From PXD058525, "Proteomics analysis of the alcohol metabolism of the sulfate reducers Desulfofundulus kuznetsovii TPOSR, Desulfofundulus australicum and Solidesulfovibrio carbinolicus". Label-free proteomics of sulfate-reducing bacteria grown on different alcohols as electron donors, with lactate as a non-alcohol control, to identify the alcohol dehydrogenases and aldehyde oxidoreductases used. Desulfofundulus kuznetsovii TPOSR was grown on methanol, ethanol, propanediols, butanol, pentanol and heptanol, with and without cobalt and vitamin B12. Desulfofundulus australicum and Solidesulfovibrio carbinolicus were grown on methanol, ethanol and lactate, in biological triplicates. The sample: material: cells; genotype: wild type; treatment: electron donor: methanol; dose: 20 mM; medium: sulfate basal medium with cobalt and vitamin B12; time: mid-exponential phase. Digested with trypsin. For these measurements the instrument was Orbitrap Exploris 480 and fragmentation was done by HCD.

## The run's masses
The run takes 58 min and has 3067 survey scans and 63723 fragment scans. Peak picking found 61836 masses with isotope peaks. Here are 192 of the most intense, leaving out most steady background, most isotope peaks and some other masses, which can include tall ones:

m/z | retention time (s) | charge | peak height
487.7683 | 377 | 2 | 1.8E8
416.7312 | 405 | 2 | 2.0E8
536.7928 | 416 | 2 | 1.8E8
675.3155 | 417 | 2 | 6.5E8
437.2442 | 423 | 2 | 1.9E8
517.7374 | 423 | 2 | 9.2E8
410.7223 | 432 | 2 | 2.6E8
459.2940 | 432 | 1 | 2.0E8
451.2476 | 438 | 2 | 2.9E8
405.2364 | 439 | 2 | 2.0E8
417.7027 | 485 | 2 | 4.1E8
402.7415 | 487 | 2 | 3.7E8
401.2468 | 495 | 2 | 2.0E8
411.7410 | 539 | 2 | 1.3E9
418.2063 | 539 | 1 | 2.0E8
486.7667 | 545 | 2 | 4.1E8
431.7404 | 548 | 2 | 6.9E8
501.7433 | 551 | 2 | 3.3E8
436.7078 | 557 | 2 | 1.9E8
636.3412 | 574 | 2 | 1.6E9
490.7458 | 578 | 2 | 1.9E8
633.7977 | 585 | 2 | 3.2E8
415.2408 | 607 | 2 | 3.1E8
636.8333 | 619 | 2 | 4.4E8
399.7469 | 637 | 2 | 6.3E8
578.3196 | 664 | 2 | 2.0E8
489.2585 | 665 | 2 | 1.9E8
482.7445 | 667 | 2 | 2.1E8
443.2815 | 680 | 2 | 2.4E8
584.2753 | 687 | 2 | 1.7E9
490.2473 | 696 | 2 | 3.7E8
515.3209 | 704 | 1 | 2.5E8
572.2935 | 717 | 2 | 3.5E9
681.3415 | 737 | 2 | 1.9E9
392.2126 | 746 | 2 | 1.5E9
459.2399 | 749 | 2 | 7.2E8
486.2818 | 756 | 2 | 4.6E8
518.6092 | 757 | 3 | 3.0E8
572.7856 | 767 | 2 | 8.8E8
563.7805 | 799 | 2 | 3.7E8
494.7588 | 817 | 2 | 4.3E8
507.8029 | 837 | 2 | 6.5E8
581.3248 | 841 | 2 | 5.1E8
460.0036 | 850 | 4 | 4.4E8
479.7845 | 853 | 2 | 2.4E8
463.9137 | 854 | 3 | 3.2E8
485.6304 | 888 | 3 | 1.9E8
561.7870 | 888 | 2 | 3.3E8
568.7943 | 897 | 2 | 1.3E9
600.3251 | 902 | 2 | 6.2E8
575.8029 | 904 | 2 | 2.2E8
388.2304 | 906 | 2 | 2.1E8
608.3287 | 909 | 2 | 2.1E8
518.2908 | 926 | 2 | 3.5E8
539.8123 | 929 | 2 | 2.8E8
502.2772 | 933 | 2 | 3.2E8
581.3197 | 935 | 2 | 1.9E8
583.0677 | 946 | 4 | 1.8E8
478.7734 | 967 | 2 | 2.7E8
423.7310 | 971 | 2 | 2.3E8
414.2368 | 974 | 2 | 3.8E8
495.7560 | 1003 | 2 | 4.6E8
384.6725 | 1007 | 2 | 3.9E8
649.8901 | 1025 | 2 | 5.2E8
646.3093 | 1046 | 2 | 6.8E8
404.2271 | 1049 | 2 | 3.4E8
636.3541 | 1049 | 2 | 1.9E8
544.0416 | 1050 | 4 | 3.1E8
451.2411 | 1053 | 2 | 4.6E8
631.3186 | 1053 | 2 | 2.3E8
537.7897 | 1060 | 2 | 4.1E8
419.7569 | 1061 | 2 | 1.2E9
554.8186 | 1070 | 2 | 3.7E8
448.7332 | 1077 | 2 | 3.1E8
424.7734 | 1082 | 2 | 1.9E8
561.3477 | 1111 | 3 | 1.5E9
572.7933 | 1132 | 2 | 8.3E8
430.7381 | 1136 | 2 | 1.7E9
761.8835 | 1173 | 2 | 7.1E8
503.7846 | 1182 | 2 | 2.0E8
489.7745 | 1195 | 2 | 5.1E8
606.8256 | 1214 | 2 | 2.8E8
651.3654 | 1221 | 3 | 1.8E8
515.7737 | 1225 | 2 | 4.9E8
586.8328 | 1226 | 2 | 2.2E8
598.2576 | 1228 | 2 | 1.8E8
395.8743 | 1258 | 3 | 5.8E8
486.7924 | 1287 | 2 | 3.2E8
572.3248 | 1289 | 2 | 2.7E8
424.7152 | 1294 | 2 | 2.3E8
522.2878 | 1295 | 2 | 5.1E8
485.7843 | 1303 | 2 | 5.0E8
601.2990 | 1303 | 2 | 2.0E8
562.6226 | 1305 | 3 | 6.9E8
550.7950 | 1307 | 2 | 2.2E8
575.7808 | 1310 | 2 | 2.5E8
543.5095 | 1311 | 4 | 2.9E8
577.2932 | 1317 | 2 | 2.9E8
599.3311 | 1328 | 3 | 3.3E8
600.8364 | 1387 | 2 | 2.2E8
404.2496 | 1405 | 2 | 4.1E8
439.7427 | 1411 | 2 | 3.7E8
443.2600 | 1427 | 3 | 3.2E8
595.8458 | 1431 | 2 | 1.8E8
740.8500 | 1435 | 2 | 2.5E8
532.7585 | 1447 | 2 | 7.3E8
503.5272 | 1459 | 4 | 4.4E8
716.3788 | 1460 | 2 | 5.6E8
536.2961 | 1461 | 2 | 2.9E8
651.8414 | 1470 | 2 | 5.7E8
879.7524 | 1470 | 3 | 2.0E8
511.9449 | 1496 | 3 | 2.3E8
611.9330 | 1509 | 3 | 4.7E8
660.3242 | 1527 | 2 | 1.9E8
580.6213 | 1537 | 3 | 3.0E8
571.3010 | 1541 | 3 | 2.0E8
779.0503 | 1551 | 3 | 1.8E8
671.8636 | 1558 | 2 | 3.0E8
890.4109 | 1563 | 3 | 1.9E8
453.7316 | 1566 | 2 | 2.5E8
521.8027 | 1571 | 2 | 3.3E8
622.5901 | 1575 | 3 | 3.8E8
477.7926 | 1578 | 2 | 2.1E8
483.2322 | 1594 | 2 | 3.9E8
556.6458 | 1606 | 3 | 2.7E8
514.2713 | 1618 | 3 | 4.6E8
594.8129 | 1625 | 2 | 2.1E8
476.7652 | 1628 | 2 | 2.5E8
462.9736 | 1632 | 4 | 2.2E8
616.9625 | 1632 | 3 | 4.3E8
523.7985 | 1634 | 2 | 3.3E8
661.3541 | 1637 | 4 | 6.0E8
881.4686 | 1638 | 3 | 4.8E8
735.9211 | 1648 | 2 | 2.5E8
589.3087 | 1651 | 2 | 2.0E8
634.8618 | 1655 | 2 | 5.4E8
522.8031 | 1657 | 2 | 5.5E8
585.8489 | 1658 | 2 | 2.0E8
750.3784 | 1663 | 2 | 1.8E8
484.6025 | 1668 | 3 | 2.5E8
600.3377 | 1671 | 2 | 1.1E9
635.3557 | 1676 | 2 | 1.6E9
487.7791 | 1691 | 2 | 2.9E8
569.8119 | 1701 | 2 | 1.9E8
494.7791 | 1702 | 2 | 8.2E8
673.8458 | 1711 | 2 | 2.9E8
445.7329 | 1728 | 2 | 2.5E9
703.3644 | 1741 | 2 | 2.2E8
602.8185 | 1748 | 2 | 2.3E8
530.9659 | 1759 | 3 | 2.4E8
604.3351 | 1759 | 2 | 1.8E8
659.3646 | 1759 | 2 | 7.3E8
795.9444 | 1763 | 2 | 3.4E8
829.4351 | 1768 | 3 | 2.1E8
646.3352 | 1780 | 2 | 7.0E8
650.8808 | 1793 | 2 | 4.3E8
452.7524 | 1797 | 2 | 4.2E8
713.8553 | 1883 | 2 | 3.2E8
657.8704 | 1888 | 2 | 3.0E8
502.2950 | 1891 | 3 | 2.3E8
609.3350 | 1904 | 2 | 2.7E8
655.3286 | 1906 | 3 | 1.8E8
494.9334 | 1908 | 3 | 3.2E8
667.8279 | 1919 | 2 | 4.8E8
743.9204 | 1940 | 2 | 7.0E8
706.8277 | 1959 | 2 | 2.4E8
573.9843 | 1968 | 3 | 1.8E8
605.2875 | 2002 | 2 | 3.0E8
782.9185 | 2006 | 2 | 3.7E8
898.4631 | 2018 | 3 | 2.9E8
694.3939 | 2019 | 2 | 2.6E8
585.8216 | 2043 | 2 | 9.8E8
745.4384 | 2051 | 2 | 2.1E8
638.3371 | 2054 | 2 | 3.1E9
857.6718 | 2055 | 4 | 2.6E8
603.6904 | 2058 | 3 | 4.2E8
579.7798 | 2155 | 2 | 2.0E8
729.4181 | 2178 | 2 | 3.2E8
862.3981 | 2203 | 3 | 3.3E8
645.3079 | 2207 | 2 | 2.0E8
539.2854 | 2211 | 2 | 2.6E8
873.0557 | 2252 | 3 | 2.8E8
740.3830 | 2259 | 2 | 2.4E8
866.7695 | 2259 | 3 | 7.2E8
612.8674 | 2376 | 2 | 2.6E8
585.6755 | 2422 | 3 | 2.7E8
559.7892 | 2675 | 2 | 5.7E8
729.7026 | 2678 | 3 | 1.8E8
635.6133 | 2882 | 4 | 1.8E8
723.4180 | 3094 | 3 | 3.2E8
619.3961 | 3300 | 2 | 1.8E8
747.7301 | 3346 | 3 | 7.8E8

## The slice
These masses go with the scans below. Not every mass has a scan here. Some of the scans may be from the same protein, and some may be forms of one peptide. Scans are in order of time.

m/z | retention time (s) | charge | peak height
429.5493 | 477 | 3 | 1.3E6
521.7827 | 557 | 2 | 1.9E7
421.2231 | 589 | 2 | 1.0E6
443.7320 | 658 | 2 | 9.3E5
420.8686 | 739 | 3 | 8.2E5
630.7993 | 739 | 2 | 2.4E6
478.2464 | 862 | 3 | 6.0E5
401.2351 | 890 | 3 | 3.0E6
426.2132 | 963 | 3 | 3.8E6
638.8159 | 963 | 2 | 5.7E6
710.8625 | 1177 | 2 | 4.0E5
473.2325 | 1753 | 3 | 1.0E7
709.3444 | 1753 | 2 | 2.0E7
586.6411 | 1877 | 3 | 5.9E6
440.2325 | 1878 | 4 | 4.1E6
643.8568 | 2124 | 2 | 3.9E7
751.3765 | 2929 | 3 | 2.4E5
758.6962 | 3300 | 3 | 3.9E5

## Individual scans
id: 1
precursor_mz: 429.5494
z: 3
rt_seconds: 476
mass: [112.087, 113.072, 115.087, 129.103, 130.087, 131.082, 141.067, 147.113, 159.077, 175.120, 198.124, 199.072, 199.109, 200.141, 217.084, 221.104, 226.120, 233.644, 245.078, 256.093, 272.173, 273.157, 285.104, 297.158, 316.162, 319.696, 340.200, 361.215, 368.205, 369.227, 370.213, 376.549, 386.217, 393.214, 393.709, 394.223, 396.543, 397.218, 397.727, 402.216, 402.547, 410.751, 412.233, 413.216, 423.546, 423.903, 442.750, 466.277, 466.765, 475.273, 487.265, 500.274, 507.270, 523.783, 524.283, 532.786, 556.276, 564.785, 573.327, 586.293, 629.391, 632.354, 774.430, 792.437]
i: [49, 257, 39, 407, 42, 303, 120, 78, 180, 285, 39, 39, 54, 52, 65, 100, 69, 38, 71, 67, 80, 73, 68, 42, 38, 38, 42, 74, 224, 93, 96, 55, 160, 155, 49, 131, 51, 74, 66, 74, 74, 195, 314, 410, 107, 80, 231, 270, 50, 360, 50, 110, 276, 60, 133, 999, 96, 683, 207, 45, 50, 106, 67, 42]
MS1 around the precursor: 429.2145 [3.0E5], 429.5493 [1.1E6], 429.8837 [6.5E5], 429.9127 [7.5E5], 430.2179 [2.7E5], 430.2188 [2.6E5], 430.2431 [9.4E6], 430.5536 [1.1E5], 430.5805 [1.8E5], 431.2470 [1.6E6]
Match: GTDEVM(+15.99)AVHRR
Confidence: 99%
Peak assignments: imm. R-17 = 112.087 | a2 = 131.082 | b2-18 = 141.067 | b2 = 159.077 | y1 = 175.120 | b3-18 = 256.093 | y5(2+) = 319.696 | y6-64(2+) = 361.215 | y6(2+) = 393.214 | y7-64(2+) = 410.751 | precursor-18(3+) = 423.546 | y7(2+) = 442.750 | y8-64(2+) = 475.273 | y8(2+) = 507.270 | y9-64(2+) = 532.786 | y9-17(2+) = 556.276 | y9(2+) = 564.785

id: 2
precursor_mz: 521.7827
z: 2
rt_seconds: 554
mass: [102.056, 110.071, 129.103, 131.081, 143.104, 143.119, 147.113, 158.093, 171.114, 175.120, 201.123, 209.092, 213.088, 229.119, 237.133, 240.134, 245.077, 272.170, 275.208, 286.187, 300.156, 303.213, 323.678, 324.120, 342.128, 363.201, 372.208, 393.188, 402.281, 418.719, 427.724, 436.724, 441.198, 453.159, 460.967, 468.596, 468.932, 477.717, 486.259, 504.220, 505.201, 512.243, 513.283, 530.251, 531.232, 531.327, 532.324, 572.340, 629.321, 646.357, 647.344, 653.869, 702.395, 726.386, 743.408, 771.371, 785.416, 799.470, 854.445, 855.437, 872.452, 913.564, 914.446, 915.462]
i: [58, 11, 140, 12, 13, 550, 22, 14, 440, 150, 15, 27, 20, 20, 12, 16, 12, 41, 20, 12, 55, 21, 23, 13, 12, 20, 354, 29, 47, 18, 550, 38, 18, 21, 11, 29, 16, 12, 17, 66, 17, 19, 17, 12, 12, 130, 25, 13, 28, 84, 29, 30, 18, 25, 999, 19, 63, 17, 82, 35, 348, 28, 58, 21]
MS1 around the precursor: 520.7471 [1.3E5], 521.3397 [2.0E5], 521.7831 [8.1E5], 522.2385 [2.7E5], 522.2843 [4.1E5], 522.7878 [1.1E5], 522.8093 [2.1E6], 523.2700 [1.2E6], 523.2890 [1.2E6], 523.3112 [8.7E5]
Match: AVEPDEVKR
Confidence: 99%
Peak assignments: imm. E = 102.056 | a2 = 143.119 | y1-17 = 158.093 | b2 = 171.114 | y1 = 175.120 | internal-VE-28 = 201.123 | internal-PD = 213.088 | internal-VE = 229.119 | internal-DE = 245.077 | y2-17 = 286.187 | b3 = 300.156 | y2 = 303.213 | y5(2+) = 323.678 | internal-EPD-18 = 324.120 | internal-EPD = 342.128 | y6-18(2+) = 363.201 | y6(2+) = 372.208 | y3 = 402.281 | y7-18(2+) = 427.724 | y7(2+) = 436.724 | internal-VEPD = 441.198 | y8(2+) = 486.259 | b5 = 512.243 | y4 = 531.327 | y5-17 = 629.321 | y5 = 646.357 | y6-17 = 726.386 | y6 = 743.408 | y7-18 = 854.445 | y7-17 = 855.437 | y7 = 872.452

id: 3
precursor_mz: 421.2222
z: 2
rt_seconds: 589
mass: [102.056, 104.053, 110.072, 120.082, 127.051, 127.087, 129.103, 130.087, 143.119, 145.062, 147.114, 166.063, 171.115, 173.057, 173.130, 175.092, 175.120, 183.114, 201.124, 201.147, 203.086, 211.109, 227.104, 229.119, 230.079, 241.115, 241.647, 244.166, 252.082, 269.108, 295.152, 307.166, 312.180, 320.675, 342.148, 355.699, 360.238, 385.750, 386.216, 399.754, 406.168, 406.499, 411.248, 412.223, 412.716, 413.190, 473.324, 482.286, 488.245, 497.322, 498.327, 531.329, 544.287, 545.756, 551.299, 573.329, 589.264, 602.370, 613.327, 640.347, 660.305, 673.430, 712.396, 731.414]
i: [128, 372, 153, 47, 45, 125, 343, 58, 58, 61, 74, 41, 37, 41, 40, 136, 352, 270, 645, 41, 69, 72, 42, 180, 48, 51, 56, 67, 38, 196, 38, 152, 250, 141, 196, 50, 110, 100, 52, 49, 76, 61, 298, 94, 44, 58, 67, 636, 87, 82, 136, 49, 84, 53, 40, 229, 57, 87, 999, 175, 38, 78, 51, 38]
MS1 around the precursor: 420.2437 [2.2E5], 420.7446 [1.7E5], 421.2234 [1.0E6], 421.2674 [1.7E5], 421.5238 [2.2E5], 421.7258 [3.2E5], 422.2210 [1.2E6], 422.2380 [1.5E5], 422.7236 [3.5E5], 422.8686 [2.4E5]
Match: EVMAVHR
Confidence: 99%
Peak assignments: a1 = 102.056 | imm. M = 104.053 | imm. H = 110.072 | internal-AV-28 = 143.119 | internal-AV = 171.115 | internal-MA-28 = 175.092 | y1 = 175.120 | a2 = 201.124 | internal-MA = 203.086 | b2-18 = 211.109 | b2 = 229.119 | y4(2+) = 241.647 | y2-17 = 295.152 | y5(2+) = 307.166 | y2 = 312.180 | b3-18 = 342.148 | y3 = 411.248 | b4-18 = 413.190 | y4 = 482.286 | y5 = 613.327 | y6 = 712.396

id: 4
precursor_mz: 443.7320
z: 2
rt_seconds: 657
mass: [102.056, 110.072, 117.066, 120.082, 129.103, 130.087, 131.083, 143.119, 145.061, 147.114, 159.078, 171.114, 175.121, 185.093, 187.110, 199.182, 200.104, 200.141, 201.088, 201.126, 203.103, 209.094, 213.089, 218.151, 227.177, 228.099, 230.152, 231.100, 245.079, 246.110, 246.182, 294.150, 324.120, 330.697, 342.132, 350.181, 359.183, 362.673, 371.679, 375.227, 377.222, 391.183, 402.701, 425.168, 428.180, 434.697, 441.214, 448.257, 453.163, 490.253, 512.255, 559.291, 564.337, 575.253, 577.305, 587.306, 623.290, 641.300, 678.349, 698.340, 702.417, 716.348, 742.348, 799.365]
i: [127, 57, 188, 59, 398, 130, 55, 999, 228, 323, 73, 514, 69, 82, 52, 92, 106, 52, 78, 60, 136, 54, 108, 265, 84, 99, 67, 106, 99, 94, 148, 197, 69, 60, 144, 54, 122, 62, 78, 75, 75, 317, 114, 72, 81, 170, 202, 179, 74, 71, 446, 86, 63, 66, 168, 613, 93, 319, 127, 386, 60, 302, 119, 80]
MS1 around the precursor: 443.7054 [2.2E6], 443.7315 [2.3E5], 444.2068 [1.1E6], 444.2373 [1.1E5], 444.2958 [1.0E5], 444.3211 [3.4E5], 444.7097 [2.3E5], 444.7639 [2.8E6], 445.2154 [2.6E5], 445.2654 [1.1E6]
Against scan 2, this peptide measures about 156.10 Da lighter. Shared peaks include scan 2's b2. Shifted by that mass: scan 2's y2 to 147.114 (y1 here), y3 to 246.182 (y2 here), y4 to 375.227 (y3 here), y5 to 490.253 (y4 here), y6 to 587.306 (y5 here).
Match: AVEPDEVK
Confidence: 99%
Peak assignments: imm. E = 102.056 | y1-18 = 129.103 | y1-17 = 130.087 | a2 = 143.119 | y1 = 147.114 | b2 = 171.114 | y2 = 246.182 | internal-EPD-18 = 324.120 | internal-EPD = 342.132 | y3 = 375.227 | y4 = 490.253 | y5 = 587.306 | y6-18 = 698.340 | y6 = 716.348
Probable co-eluting peptide: SGTEAFM(+15.99)K [z=2] - b2 = 145.061 | b3 = 246.110 | y2 = 294.150 | y4 = 512.255 | y5 = 641.300 | y6 = 742.348 | y7 = 799.365

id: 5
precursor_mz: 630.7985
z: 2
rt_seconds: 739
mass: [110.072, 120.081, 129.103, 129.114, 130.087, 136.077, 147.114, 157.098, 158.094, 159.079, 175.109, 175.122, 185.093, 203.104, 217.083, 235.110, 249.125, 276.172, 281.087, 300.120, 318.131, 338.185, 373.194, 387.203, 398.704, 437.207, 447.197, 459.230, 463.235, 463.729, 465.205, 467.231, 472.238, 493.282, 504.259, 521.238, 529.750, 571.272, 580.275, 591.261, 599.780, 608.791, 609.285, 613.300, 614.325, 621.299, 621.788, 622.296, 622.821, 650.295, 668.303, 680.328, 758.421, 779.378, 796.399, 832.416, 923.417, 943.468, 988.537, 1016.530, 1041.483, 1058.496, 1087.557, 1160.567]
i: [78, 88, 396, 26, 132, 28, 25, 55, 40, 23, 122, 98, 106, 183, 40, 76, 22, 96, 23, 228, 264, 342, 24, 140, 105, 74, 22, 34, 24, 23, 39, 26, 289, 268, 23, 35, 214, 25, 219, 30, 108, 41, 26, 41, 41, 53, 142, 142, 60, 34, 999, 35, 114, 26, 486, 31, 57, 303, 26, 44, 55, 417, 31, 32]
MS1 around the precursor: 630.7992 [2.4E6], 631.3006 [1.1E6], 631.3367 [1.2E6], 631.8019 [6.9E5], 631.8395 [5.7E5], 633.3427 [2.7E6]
Match: TTDFKSNEYR
Confidence: 99%
Peak assignments: imm. F = 120.081 | imm. R = 129.114 | imm. Y = 136.077 | y1-17 = 158.094 | a2 = 175.109 | y1 = 175.122 | b2-18 = 185.093 | b2 = 203.104 | internal-TD = 217.083 | internal-FK = 276.172 | b3-18 = 300.120 | b3 = 318.131 | y2 = 338.185 | y6(2+) = 398.704 | a4 = 437.207 | y7-18(2+) = 463.235 | y7-17(2+) = 463.729 | b4 = 465.205 | y3 = 467.231 | y7(2+) = 472.238 | y8-17(2+) = 521.238 | y8(2+) = 529.750 | y9-18(2+) = 571.272 | y9(2+) = 580.275 | y5-18 = 650.295 | y5 = 668.303 | b6 = 680.328 | y6-17 = 779.378 | y6 = 796.399 | b8 = 923.417 | y7 = 943.468 | y8 = 1058.496

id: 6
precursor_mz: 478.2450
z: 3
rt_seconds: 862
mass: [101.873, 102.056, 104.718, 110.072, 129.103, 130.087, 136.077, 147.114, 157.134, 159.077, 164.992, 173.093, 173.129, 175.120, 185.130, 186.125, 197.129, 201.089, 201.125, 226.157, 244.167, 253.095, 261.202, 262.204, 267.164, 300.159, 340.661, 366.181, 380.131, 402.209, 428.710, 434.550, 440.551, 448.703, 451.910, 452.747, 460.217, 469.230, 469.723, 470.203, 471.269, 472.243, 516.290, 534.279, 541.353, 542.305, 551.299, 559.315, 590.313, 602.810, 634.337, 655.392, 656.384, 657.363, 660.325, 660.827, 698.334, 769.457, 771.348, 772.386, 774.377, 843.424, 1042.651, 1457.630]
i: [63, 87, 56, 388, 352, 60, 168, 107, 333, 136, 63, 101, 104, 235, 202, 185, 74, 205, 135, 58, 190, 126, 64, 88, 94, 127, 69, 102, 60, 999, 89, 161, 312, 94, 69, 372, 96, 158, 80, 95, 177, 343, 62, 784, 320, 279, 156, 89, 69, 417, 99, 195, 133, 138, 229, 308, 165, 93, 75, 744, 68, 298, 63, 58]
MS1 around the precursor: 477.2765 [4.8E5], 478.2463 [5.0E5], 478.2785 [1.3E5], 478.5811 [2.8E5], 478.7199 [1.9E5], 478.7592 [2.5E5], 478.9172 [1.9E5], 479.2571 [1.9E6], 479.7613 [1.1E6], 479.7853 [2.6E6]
Match: LDHYLEETTRR
Confidence: 95%
Peak assignments: imm. E = 102.056 | imm. H = 110.072 | imm. Y = 136.077 | y1 = 175.120 | a2 = 201.125 | y4(2+) = 267.164 | b3 = 366.181 | y9(3+) = 402.209 | y10(3+) = 440.551 | y7(2+) = 452.747 | precursor-18(3+) = 472.243 | y4-17 = 516.290 | y8(2+) = 534.279 | y9(2+) = 602.810 | y10(2+) = 660.325 | y10(2+) M+1 = 660.827 | y6-17 = 774.377
Probable co-eluting peptide: AEVLAAGPAR [z=2] - b2 = 201.089 | b3 = 300.159 | y5 = 471.269 | y6 = 542.305 | y7 = 655.392

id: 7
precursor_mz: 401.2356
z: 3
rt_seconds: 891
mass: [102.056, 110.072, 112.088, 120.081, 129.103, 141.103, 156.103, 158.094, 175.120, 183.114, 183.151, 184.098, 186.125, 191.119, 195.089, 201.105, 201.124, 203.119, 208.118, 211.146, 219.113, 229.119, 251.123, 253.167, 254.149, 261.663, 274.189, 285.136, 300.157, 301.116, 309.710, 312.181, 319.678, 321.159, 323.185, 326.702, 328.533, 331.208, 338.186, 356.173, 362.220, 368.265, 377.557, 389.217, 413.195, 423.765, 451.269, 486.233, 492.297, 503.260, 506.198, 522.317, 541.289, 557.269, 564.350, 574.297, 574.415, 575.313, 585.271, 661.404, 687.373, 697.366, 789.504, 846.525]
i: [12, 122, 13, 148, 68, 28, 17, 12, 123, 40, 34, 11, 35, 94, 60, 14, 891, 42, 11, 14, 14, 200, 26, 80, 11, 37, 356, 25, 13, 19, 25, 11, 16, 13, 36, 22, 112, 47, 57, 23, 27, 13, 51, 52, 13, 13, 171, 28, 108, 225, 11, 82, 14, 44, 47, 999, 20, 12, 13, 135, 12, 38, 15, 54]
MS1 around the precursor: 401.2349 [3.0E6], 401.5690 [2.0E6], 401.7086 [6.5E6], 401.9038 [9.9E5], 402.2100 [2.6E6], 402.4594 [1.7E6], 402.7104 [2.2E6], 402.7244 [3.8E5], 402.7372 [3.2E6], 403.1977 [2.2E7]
Match: AFHGKPILYR
Confidence: 99%
Peak assignments: imm. H = 110.072 | imm. R-17 = 112.088 | imm. F = 120.081 | y1-17 = 158.094 | y1 = 175.120 | a2 = 191.119 | b2-18 = 201.105 | b2 = 219.113 | b6(2+) = 319.678 | y2-17 = 321.159 | internal-HGK = 323.185 | y8(3+) = 328.533 | y5(2+) = 331.208 | y2 = 338.186 | b3 = 356.173 | y9(3+) = 377.557 | b4 = 413.195 | y7(2+) = 423.765 | y3 = 451.269 | y8(2+) = 492.297 | b5 = 541.289 | y4 = 564.350 | y5 = 661.404 | y6 = 789.504 | y7 = 846.525

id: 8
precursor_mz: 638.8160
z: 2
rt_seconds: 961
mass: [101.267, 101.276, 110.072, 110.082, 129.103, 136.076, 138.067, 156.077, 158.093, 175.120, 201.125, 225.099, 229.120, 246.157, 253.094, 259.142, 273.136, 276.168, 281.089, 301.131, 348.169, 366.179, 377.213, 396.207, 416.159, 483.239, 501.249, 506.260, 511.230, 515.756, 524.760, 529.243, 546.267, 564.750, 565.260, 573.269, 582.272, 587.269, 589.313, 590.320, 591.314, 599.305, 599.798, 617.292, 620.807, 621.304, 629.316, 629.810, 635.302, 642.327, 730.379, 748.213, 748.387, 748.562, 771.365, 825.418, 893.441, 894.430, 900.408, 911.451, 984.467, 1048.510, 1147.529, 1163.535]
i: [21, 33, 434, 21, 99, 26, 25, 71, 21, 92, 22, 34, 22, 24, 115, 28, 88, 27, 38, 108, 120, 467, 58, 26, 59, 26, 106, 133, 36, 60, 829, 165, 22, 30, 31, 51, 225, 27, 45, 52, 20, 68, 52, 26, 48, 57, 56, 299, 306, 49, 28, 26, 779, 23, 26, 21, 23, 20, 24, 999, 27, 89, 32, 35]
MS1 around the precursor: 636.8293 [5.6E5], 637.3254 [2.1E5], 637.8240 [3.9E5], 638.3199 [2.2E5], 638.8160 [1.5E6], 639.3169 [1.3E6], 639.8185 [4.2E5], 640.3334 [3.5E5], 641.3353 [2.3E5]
Compared with scan 6, this peptide measures about 156.10 Da lighter. Recurring here: that scan's b3 and y1. Shifted by that mass, divided by the ion's charge: scan 6's y9(2+) to 524.760 (y8(2+) here), y10(2+) to 582.272 (y9(2+) here).
Match: LDHYLEETTR
Confidence: 99%
Peak assignments: imm. H = 110.072 | imm. Y = 136.076 | y1-17 = 158.093 | y1 = 175.120 | a2 = 201.125 | internal-DH-28 = 225.099 | b2 = 229.120 | internal-DH = 253.094 | y2-17 = 259.142 | internal-HY-28 = 273.136 | y2 = 276.168 | internal-HY = 301.131 | b3-18 = 348.169 | b3 = 366.179 | y3 = 377.213 | internal-DHY = 416.159 | a4 = 501.249 | y4 = 506.260 | b4-18 = 511.230 | y8-18(2+) = 515.756 | y8(2+) = 524.760 | b4 = 529.243 | y9-18(2+) = 573.269 | y9(2+) = 582.272 | y5-18 = 617.292 | precursor-18(2+) = 629.810 | y5 = 635.302 | b5 = 642.327 | y6-18 = 730.379 | y6 = 748.387 | b6 = 771.365 | y7-18 = 893.441 | y7-17 = 894.430 | b7 = 900.408 | y7 = 911.451 | y8 = 1048.510 | y9 = 1163.535

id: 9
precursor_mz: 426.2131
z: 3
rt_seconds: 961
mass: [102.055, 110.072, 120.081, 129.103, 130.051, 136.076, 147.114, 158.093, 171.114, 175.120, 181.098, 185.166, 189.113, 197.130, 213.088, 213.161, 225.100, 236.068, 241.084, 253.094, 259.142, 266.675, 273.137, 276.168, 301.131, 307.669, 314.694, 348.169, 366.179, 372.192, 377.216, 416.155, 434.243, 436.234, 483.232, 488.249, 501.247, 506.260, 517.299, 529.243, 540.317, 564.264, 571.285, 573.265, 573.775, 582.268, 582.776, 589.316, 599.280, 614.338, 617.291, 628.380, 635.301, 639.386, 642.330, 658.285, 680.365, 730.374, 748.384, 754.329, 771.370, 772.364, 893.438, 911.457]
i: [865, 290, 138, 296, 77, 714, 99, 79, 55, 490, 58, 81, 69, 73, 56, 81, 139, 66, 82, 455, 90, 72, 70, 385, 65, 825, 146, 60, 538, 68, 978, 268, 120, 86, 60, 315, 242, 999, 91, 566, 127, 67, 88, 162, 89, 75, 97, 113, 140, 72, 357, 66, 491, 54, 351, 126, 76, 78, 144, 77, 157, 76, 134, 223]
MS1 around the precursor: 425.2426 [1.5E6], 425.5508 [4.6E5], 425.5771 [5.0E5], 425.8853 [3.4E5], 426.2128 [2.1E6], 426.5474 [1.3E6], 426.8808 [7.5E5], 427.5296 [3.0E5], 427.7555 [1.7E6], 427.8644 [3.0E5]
Same neutral mass as scan 8, in a different charge state and at about the same time. Recurring here: that scan's y1, y2, y3, y4, y5, y6, y7 and y9(2+).
Match: LDHYLEETTR
Confidence: 99%
Peak assignments: imm. E = 102.055 | imm. H = 110.072 | imm. Y = 136.076 | y1-17 = 158.093 | y1 = 175.120 | y3(2+) = 189.113 | internal-DH-28 = 225.100 | internal-DH = 253.094 | y2-17 = 259.142 | internal-HY-28 = 273.137 | y2 = 276.168 | internal-HY = 301.131 | b3-18 = 348.169 | b3 = 366.179 | y3 = 377.216 | internal-DHY = 416.155 | y4-18 = 488.249 | a4 = 501.247 | y4 = 506.260 | b4 = 529.243 | y9-18(2+) = 573.265 | y9(2+) = 582.268 | y5-18 = 617.291 | y5 = 635.301 | b5 = 642.330 | y6-18 = 730.374 | y6 = 748.384 | b6 = 771.370 | y7-18 = 893.438 | y7 = 911.457

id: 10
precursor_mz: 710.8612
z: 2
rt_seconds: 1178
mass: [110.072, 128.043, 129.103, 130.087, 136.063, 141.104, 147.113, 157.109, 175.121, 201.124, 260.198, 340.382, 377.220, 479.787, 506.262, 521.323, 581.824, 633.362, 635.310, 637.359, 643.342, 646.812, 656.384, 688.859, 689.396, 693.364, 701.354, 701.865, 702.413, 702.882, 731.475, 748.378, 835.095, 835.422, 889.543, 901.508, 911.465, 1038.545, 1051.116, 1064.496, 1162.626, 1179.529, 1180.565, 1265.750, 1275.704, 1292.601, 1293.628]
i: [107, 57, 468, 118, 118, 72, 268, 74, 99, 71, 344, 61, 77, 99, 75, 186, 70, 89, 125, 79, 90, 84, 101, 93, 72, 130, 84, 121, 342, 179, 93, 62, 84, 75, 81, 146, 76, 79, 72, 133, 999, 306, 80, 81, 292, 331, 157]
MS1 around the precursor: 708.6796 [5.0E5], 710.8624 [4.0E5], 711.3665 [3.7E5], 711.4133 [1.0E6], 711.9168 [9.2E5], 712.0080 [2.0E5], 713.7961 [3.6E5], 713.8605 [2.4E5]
Relative to scan 9, this peptide measures about 144.09 Da heavier. Shared peaks include scan 9's y1, y3, y4, y5 and y6.
Match: KLDH(+15.99)YLEETTR
Confidence: 75%
Peak assignments: imm. H = 110.072 | y1-18 = 157.109 | y1 = 175.121 | y3 = 377.220 | y4 = 506.262 | y5 = 635.310 | y10(2+) = 646.812 | precursor-18(2+) = 701.865 | y6 = 748.378 | y8 = 1064.496 | y9 = 1179.529 | y10 = 1292.601

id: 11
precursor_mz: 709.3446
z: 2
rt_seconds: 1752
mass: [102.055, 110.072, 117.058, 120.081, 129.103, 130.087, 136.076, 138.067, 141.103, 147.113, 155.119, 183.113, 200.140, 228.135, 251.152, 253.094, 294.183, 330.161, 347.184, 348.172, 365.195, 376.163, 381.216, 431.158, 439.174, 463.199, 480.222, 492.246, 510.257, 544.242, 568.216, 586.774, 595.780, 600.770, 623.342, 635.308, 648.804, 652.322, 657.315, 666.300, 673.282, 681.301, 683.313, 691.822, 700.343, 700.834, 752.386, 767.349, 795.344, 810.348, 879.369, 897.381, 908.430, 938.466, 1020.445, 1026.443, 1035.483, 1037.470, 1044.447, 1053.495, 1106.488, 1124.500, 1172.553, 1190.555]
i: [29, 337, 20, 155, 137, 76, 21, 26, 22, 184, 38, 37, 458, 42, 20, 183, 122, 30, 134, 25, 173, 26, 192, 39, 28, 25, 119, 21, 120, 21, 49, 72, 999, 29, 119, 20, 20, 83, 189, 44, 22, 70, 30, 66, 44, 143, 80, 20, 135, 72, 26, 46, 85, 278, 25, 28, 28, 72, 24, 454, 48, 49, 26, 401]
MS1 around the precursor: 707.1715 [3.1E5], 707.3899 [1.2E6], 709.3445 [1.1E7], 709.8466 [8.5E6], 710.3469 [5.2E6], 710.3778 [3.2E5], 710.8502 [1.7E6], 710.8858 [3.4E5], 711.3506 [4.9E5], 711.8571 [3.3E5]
Match: NIHDWEIESFK
Confidence: 99%
Peak assignments: imm. E = 102.055 | imm. H = 110.072 | imm. F = 120.081 | y1-18 = 129.103 | y1-17 = 130.087 | y1 = 147.113 | a2 = 200.140 | b2 = 228.135 | internal-IH = 251.152 | internal-HD = 253.094 | y2 = 294.183 | b3-18 = 347.184 | b3-17 = 348.172 | b3 = 365.195 | y3 = 381.216 | internal-DWE = 431.158 | internal-HDW = 439.174 | b4-17 = 463.199 | b4 = 480.222 | y4-18 = 492.246 | y4 = 510.257 | internal-DWEI = 544.242 | internal-HDWE = 568.216 | y9-18(2+) = 586.774 | y9(2+) = 595.780 | y5 = 623.342 | y10(2+) = 652.322 | b5 = 666.300 | precursor-18(2+) = 700.343 | precursor-17(2+) = 700.834 | y6 = 752.386 | a6 = 767.349 | b6 = 795.344 | b7 = 908.430 | y7 = 938.466 | b8-17 = 1020.445 | y8-18 = 1035.483 | b8 = 1037.470 | y8 = 1053.495 | b9-18 = 1106.488 | b9 = 1124.500 | y9 = 1190.555

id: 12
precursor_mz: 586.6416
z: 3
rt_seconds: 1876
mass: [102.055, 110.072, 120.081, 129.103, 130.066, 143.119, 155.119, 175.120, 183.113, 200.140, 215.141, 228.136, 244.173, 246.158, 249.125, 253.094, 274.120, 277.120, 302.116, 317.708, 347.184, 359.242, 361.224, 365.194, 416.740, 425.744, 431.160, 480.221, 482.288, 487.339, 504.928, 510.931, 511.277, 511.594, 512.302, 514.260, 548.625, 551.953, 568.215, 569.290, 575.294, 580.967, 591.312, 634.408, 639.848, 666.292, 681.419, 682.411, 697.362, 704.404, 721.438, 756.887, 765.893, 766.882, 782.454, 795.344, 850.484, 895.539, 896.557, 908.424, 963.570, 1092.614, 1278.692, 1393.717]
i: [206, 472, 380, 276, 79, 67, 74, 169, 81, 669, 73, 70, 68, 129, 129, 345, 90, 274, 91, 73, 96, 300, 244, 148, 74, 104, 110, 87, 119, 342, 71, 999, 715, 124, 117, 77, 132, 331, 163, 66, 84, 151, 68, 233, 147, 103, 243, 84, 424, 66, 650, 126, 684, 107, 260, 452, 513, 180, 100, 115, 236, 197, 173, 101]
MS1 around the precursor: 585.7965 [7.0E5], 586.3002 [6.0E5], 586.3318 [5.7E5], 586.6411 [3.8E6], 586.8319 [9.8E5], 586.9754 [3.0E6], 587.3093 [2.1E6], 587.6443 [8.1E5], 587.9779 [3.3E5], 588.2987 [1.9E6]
Compared with scan 11, the neutral mass is about 340.23 Da heavier. The peaks in common include that scan's b2, b3, b4, b6 and b7. Moved by the same mass: that scan's y1 to 487.339 (y4 here), y2 to 634.408 (y5 here), y3 to 721.438 (y6 here), y4 to 850.484 (y7 here), y5 to 963.570 (y8 here).
Match: NIHDWEIESFKLAR
Confidence: 99%
Peak assignments: imm. E = 102.055 | imm. H = 110.072 | imm. F = 120.081 | y1 = 175.120 | a2 = 200.140 | b2 = 228.136 | y4(2+) = 244.173 | y2 = 246.158 | internal-HD = 253.094 | internal-DW-28 = 274.120 | internal-DW = 302.116 | y5(2+) = 317.708 | b3-18 = 347.184 | y3 = 359.242 | y6(2+) = 361.224 | b3 = 365.194 | y7-18(2+) = 416.740 | y7(2+) = 425.744 | internal-DWE = 431.160 | b4 = 480.221 | y8(2+) = 482.288 | y4 = 487.339 | y12(3+) = 510.931 | y13(3+) = 548.625 | internal-HDWE = 568.215 | precursor-17(3+) = 580.967 | y5 = 634.408 | y10(2+) = 639.848 | y11(2+) = 697.362 | y6 = 721.438 | b12(2+) = 756.887 | y12(2+) = 765.893 | b6 = 795.344 | y7 = 850.484 | b7 = 908.424 | y8 = 963.570 | y9 = 1092.614 | y10 = 1278.692 | y11 = 1393.717

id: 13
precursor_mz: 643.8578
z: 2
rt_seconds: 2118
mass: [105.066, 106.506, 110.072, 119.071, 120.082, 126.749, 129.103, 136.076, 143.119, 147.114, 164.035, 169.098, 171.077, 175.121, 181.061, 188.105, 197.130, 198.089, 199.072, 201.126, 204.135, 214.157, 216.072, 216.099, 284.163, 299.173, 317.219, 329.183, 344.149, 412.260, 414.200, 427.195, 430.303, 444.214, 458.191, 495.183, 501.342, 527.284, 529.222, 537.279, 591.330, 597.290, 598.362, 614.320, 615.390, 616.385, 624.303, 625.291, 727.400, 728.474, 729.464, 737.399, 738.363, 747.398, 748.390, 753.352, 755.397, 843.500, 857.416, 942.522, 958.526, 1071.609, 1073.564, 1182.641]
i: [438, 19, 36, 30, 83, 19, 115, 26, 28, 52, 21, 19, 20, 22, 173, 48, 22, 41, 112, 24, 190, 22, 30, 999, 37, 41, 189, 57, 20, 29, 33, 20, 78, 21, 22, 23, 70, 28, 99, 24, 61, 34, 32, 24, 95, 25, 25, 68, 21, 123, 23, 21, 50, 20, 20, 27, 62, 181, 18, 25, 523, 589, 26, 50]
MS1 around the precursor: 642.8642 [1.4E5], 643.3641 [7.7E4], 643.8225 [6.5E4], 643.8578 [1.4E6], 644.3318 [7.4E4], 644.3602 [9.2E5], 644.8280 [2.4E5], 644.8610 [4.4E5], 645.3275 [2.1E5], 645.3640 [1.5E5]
Match: SQIDDLNALLGK
Confidence: 99%
Peak assignments: y1-18 = 129.103 | y1 = 147.114 | a2 = 188.105 | b2-18 = 198.089 | b2-17 = 199.072 | y2 = 204.135 | b2 = 216.099 | internal-LNA = 299.173 | y3 = 317.219 | b3 = 329.183 | internal-IDD = 344.149 | internal-LNAL = 412.260 | internal-DLNA = 414.200 | y4 = 430.303 | b4 = 444.214 | internal-DDLN = 458.191 | y5 = 501.342 | y11-18(2+) = 591.330 | y6-17 = 598.362 | y6 = 615.390 | y7 = 728.474 | y8 = 843.500 | b8 = 857.416 | y9 = 958.526 | y10 = 1071.609 | y11-17 = 1182.641

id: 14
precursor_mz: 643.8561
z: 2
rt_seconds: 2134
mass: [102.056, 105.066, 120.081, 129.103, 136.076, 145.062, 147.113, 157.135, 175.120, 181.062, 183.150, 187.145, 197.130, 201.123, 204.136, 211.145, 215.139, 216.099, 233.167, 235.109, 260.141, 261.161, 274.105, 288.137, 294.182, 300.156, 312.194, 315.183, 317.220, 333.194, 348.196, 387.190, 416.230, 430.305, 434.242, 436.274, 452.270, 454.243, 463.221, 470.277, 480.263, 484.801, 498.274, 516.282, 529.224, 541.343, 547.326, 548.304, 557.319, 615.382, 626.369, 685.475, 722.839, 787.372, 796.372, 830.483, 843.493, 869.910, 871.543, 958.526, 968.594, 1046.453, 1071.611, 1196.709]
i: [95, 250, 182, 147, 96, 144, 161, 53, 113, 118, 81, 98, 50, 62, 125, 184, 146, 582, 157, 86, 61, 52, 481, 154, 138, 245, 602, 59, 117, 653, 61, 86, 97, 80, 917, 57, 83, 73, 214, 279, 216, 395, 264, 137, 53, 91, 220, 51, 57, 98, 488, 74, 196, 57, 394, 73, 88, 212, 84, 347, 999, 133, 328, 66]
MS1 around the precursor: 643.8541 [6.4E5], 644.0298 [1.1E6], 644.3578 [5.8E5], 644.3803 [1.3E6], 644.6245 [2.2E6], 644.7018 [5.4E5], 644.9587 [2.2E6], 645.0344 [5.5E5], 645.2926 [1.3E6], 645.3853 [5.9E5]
The same precursor as scan 13 and at about the same time. The peaks in common include that scan's y1, y2, y3, y4, y6, y8, y9 and y10.
Match: SQIDDLNALLGK
Confidence: 99%
Peak assignments: y1-18 = 129.103 | y1 = 147.113 | y2 = 204.136 | b2 = 216.099 | y3 = 317.220 | y4 = 430.305 | y6 = 615.382 | y8 = 843.493 | y9 = 958.526 | y10 = 1071.611
Probable co-eluting peptide: SGEIYALDIPGEGLVIKR [z=3] - b2 = 145.062 | y1 = 175.120 | b3 = 274.105 | b4 = 387.190 | y6 = 685.475 | y8 = 871.543 | y9 = 968.594 | y11 = 1196.709

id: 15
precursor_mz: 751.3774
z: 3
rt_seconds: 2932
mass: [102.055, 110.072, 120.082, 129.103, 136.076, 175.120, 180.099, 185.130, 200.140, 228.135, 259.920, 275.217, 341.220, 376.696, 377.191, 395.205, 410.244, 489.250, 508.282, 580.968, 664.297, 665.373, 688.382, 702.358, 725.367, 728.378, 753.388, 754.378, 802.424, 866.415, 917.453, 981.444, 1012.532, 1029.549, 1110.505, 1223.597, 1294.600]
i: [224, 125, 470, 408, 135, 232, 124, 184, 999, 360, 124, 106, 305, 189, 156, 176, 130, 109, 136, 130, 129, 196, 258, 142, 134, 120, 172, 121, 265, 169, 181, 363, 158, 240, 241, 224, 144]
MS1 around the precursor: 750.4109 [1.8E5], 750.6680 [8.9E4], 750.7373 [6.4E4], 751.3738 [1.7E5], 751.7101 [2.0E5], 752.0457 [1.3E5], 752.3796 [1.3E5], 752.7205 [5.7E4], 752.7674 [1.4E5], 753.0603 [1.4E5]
Match: NLLGGNLFEALEDNPM(+15.99)LGYR
Confidence: 99%
Peak assignments: imm. E = 102.055 | imm. F = 120.082 | imm. Y = 136.076 | y1 = 175.120 | internal-AL = 185.130 | a2 = 200.140 | b2 = 228.135 | b3 = 341.220 | y6(2+) = 376.696 | y3 = 395.205 | y4 = 508.282 | b7-17 = 665.373 | y6-64 = 688.382 | y7-64 = 802.424 | y7 = 866.415 | y8-64 = 917.453 | y8 = 981.444 | b10 = 1029.549 | y9 = 1110.505 | y11 = 1294.600

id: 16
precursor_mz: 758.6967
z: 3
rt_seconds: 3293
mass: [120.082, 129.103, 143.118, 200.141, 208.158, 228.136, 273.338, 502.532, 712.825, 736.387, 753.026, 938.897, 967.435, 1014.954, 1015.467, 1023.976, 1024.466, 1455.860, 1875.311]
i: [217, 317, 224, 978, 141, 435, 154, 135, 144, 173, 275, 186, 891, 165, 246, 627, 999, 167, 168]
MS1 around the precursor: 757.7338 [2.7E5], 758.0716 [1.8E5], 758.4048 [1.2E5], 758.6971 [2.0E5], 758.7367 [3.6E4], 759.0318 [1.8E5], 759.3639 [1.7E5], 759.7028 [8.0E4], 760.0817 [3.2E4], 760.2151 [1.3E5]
Match: NLLGGNLFEALEDNPMLGYR + a calcium ion in place of two protons (+37.947 Da) (site open)
Confidence: 40%
Peak assignments: imm. F = 120.082 | a2 = 200.141 | b2 = 228.136 | y6 = 736.387 | precursor-17(3+) = 753.026 | y17(2+) = 967.435 | y18-17(2+) = 1015.467 | y18(2+) = 1023.976

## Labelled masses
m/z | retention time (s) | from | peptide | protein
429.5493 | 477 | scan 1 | GTDEVM(+15.99)AVHRR | Phosphoenolpyruvate synthase (A0A4P6HLI7)
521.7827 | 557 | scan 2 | AVEPDEVKR | Phosphoenolpyruvate synthase (A0A4P6HLI7)
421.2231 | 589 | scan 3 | EVMAVHR | Phosphoenolpyruvate synthase (A0A4P6HLI7)
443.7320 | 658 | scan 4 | AVEPDEVK | Phosphoenolpyruvate synthase (A0A4P6HLI7)
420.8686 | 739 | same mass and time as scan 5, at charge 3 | TTDFKSNEYR | Phosphoenolpyruvate synthase (A0A4P6HLI7)
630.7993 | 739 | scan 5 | TTDFKSNEYR | Phosphoenolpyruvate synthase (A0A4P6HLI7)
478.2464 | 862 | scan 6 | LDHYLEETTRR | Phosphoenolpyruvate synthase (A0A4P6HLI7)
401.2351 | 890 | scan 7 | AFHGKPILYR | Phosphoenolpyruvate synthase (A0A4P6HLI7)
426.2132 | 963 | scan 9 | LDHYLEETTR | Phosphoenolpyruvate synthase (A0A4P6HLI7)
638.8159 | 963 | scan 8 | LDHYLEETTR | Phosphoenolpyruvate synthase (A0A4P6HLI7)
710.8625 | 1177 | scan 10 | KLDH(+15.99)YLEETTR (uncertain) | Phosphoenolpyruvate synthase (A0A4P6HLI7), if the peptide is right
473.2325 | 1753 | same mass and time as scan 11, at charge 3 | NIHDWEIESFK | Phosphoenolpyruvate synthase (A0A4P6HLI7)
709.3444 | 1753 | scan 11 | NIHDWEIESFK | Phosphoenolpyruvate synthase (A0A4P6HLI7)
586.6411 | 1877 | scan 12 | NIHDWEIESFKLAR | Phosphoenolpyruvate synthase (A0A4P6HLI7)
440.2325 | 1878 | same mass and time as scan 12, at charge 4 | NIHDWEIESFKLAR | Phosphoenolpyruvate synthase (A0A4P6HLI7)
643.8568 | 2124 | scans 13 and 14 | SQIDDLNALLGK | Phosphoenolpyruvate synthase (A0A4P6HLI7)
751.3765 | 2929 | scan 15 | NLLGGNLFEALEDNPM(+15.99)LGYR | Phosphoenolpyruvate synthase (A0A4P6HLI7)
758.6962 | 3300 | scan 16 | NLLGGNLFEALEDNPMLGYR plus a calcium ion in place of two protons (+37.947 Da), site not determined (only a guess) | Phosphoenolpyruvate synthase (A0A4P6HLI7), if the peptide is right

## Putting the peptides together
- Scans 1, 2, 3, 4, 5, 6, 7, 8, 9, 11, 12, 13, 14 and 15: 12 peptides of Phosphoenolpyruvate synthase (C3Y92_12885, A0A4P6HLI7, Solidesulfovibrio carbinolicus). These scans cover residues 707-717, 725-735, 763-771, 814-825, 856-895 and 900-913 of its 1195 residues. Scans 10 and 16 may belong here too.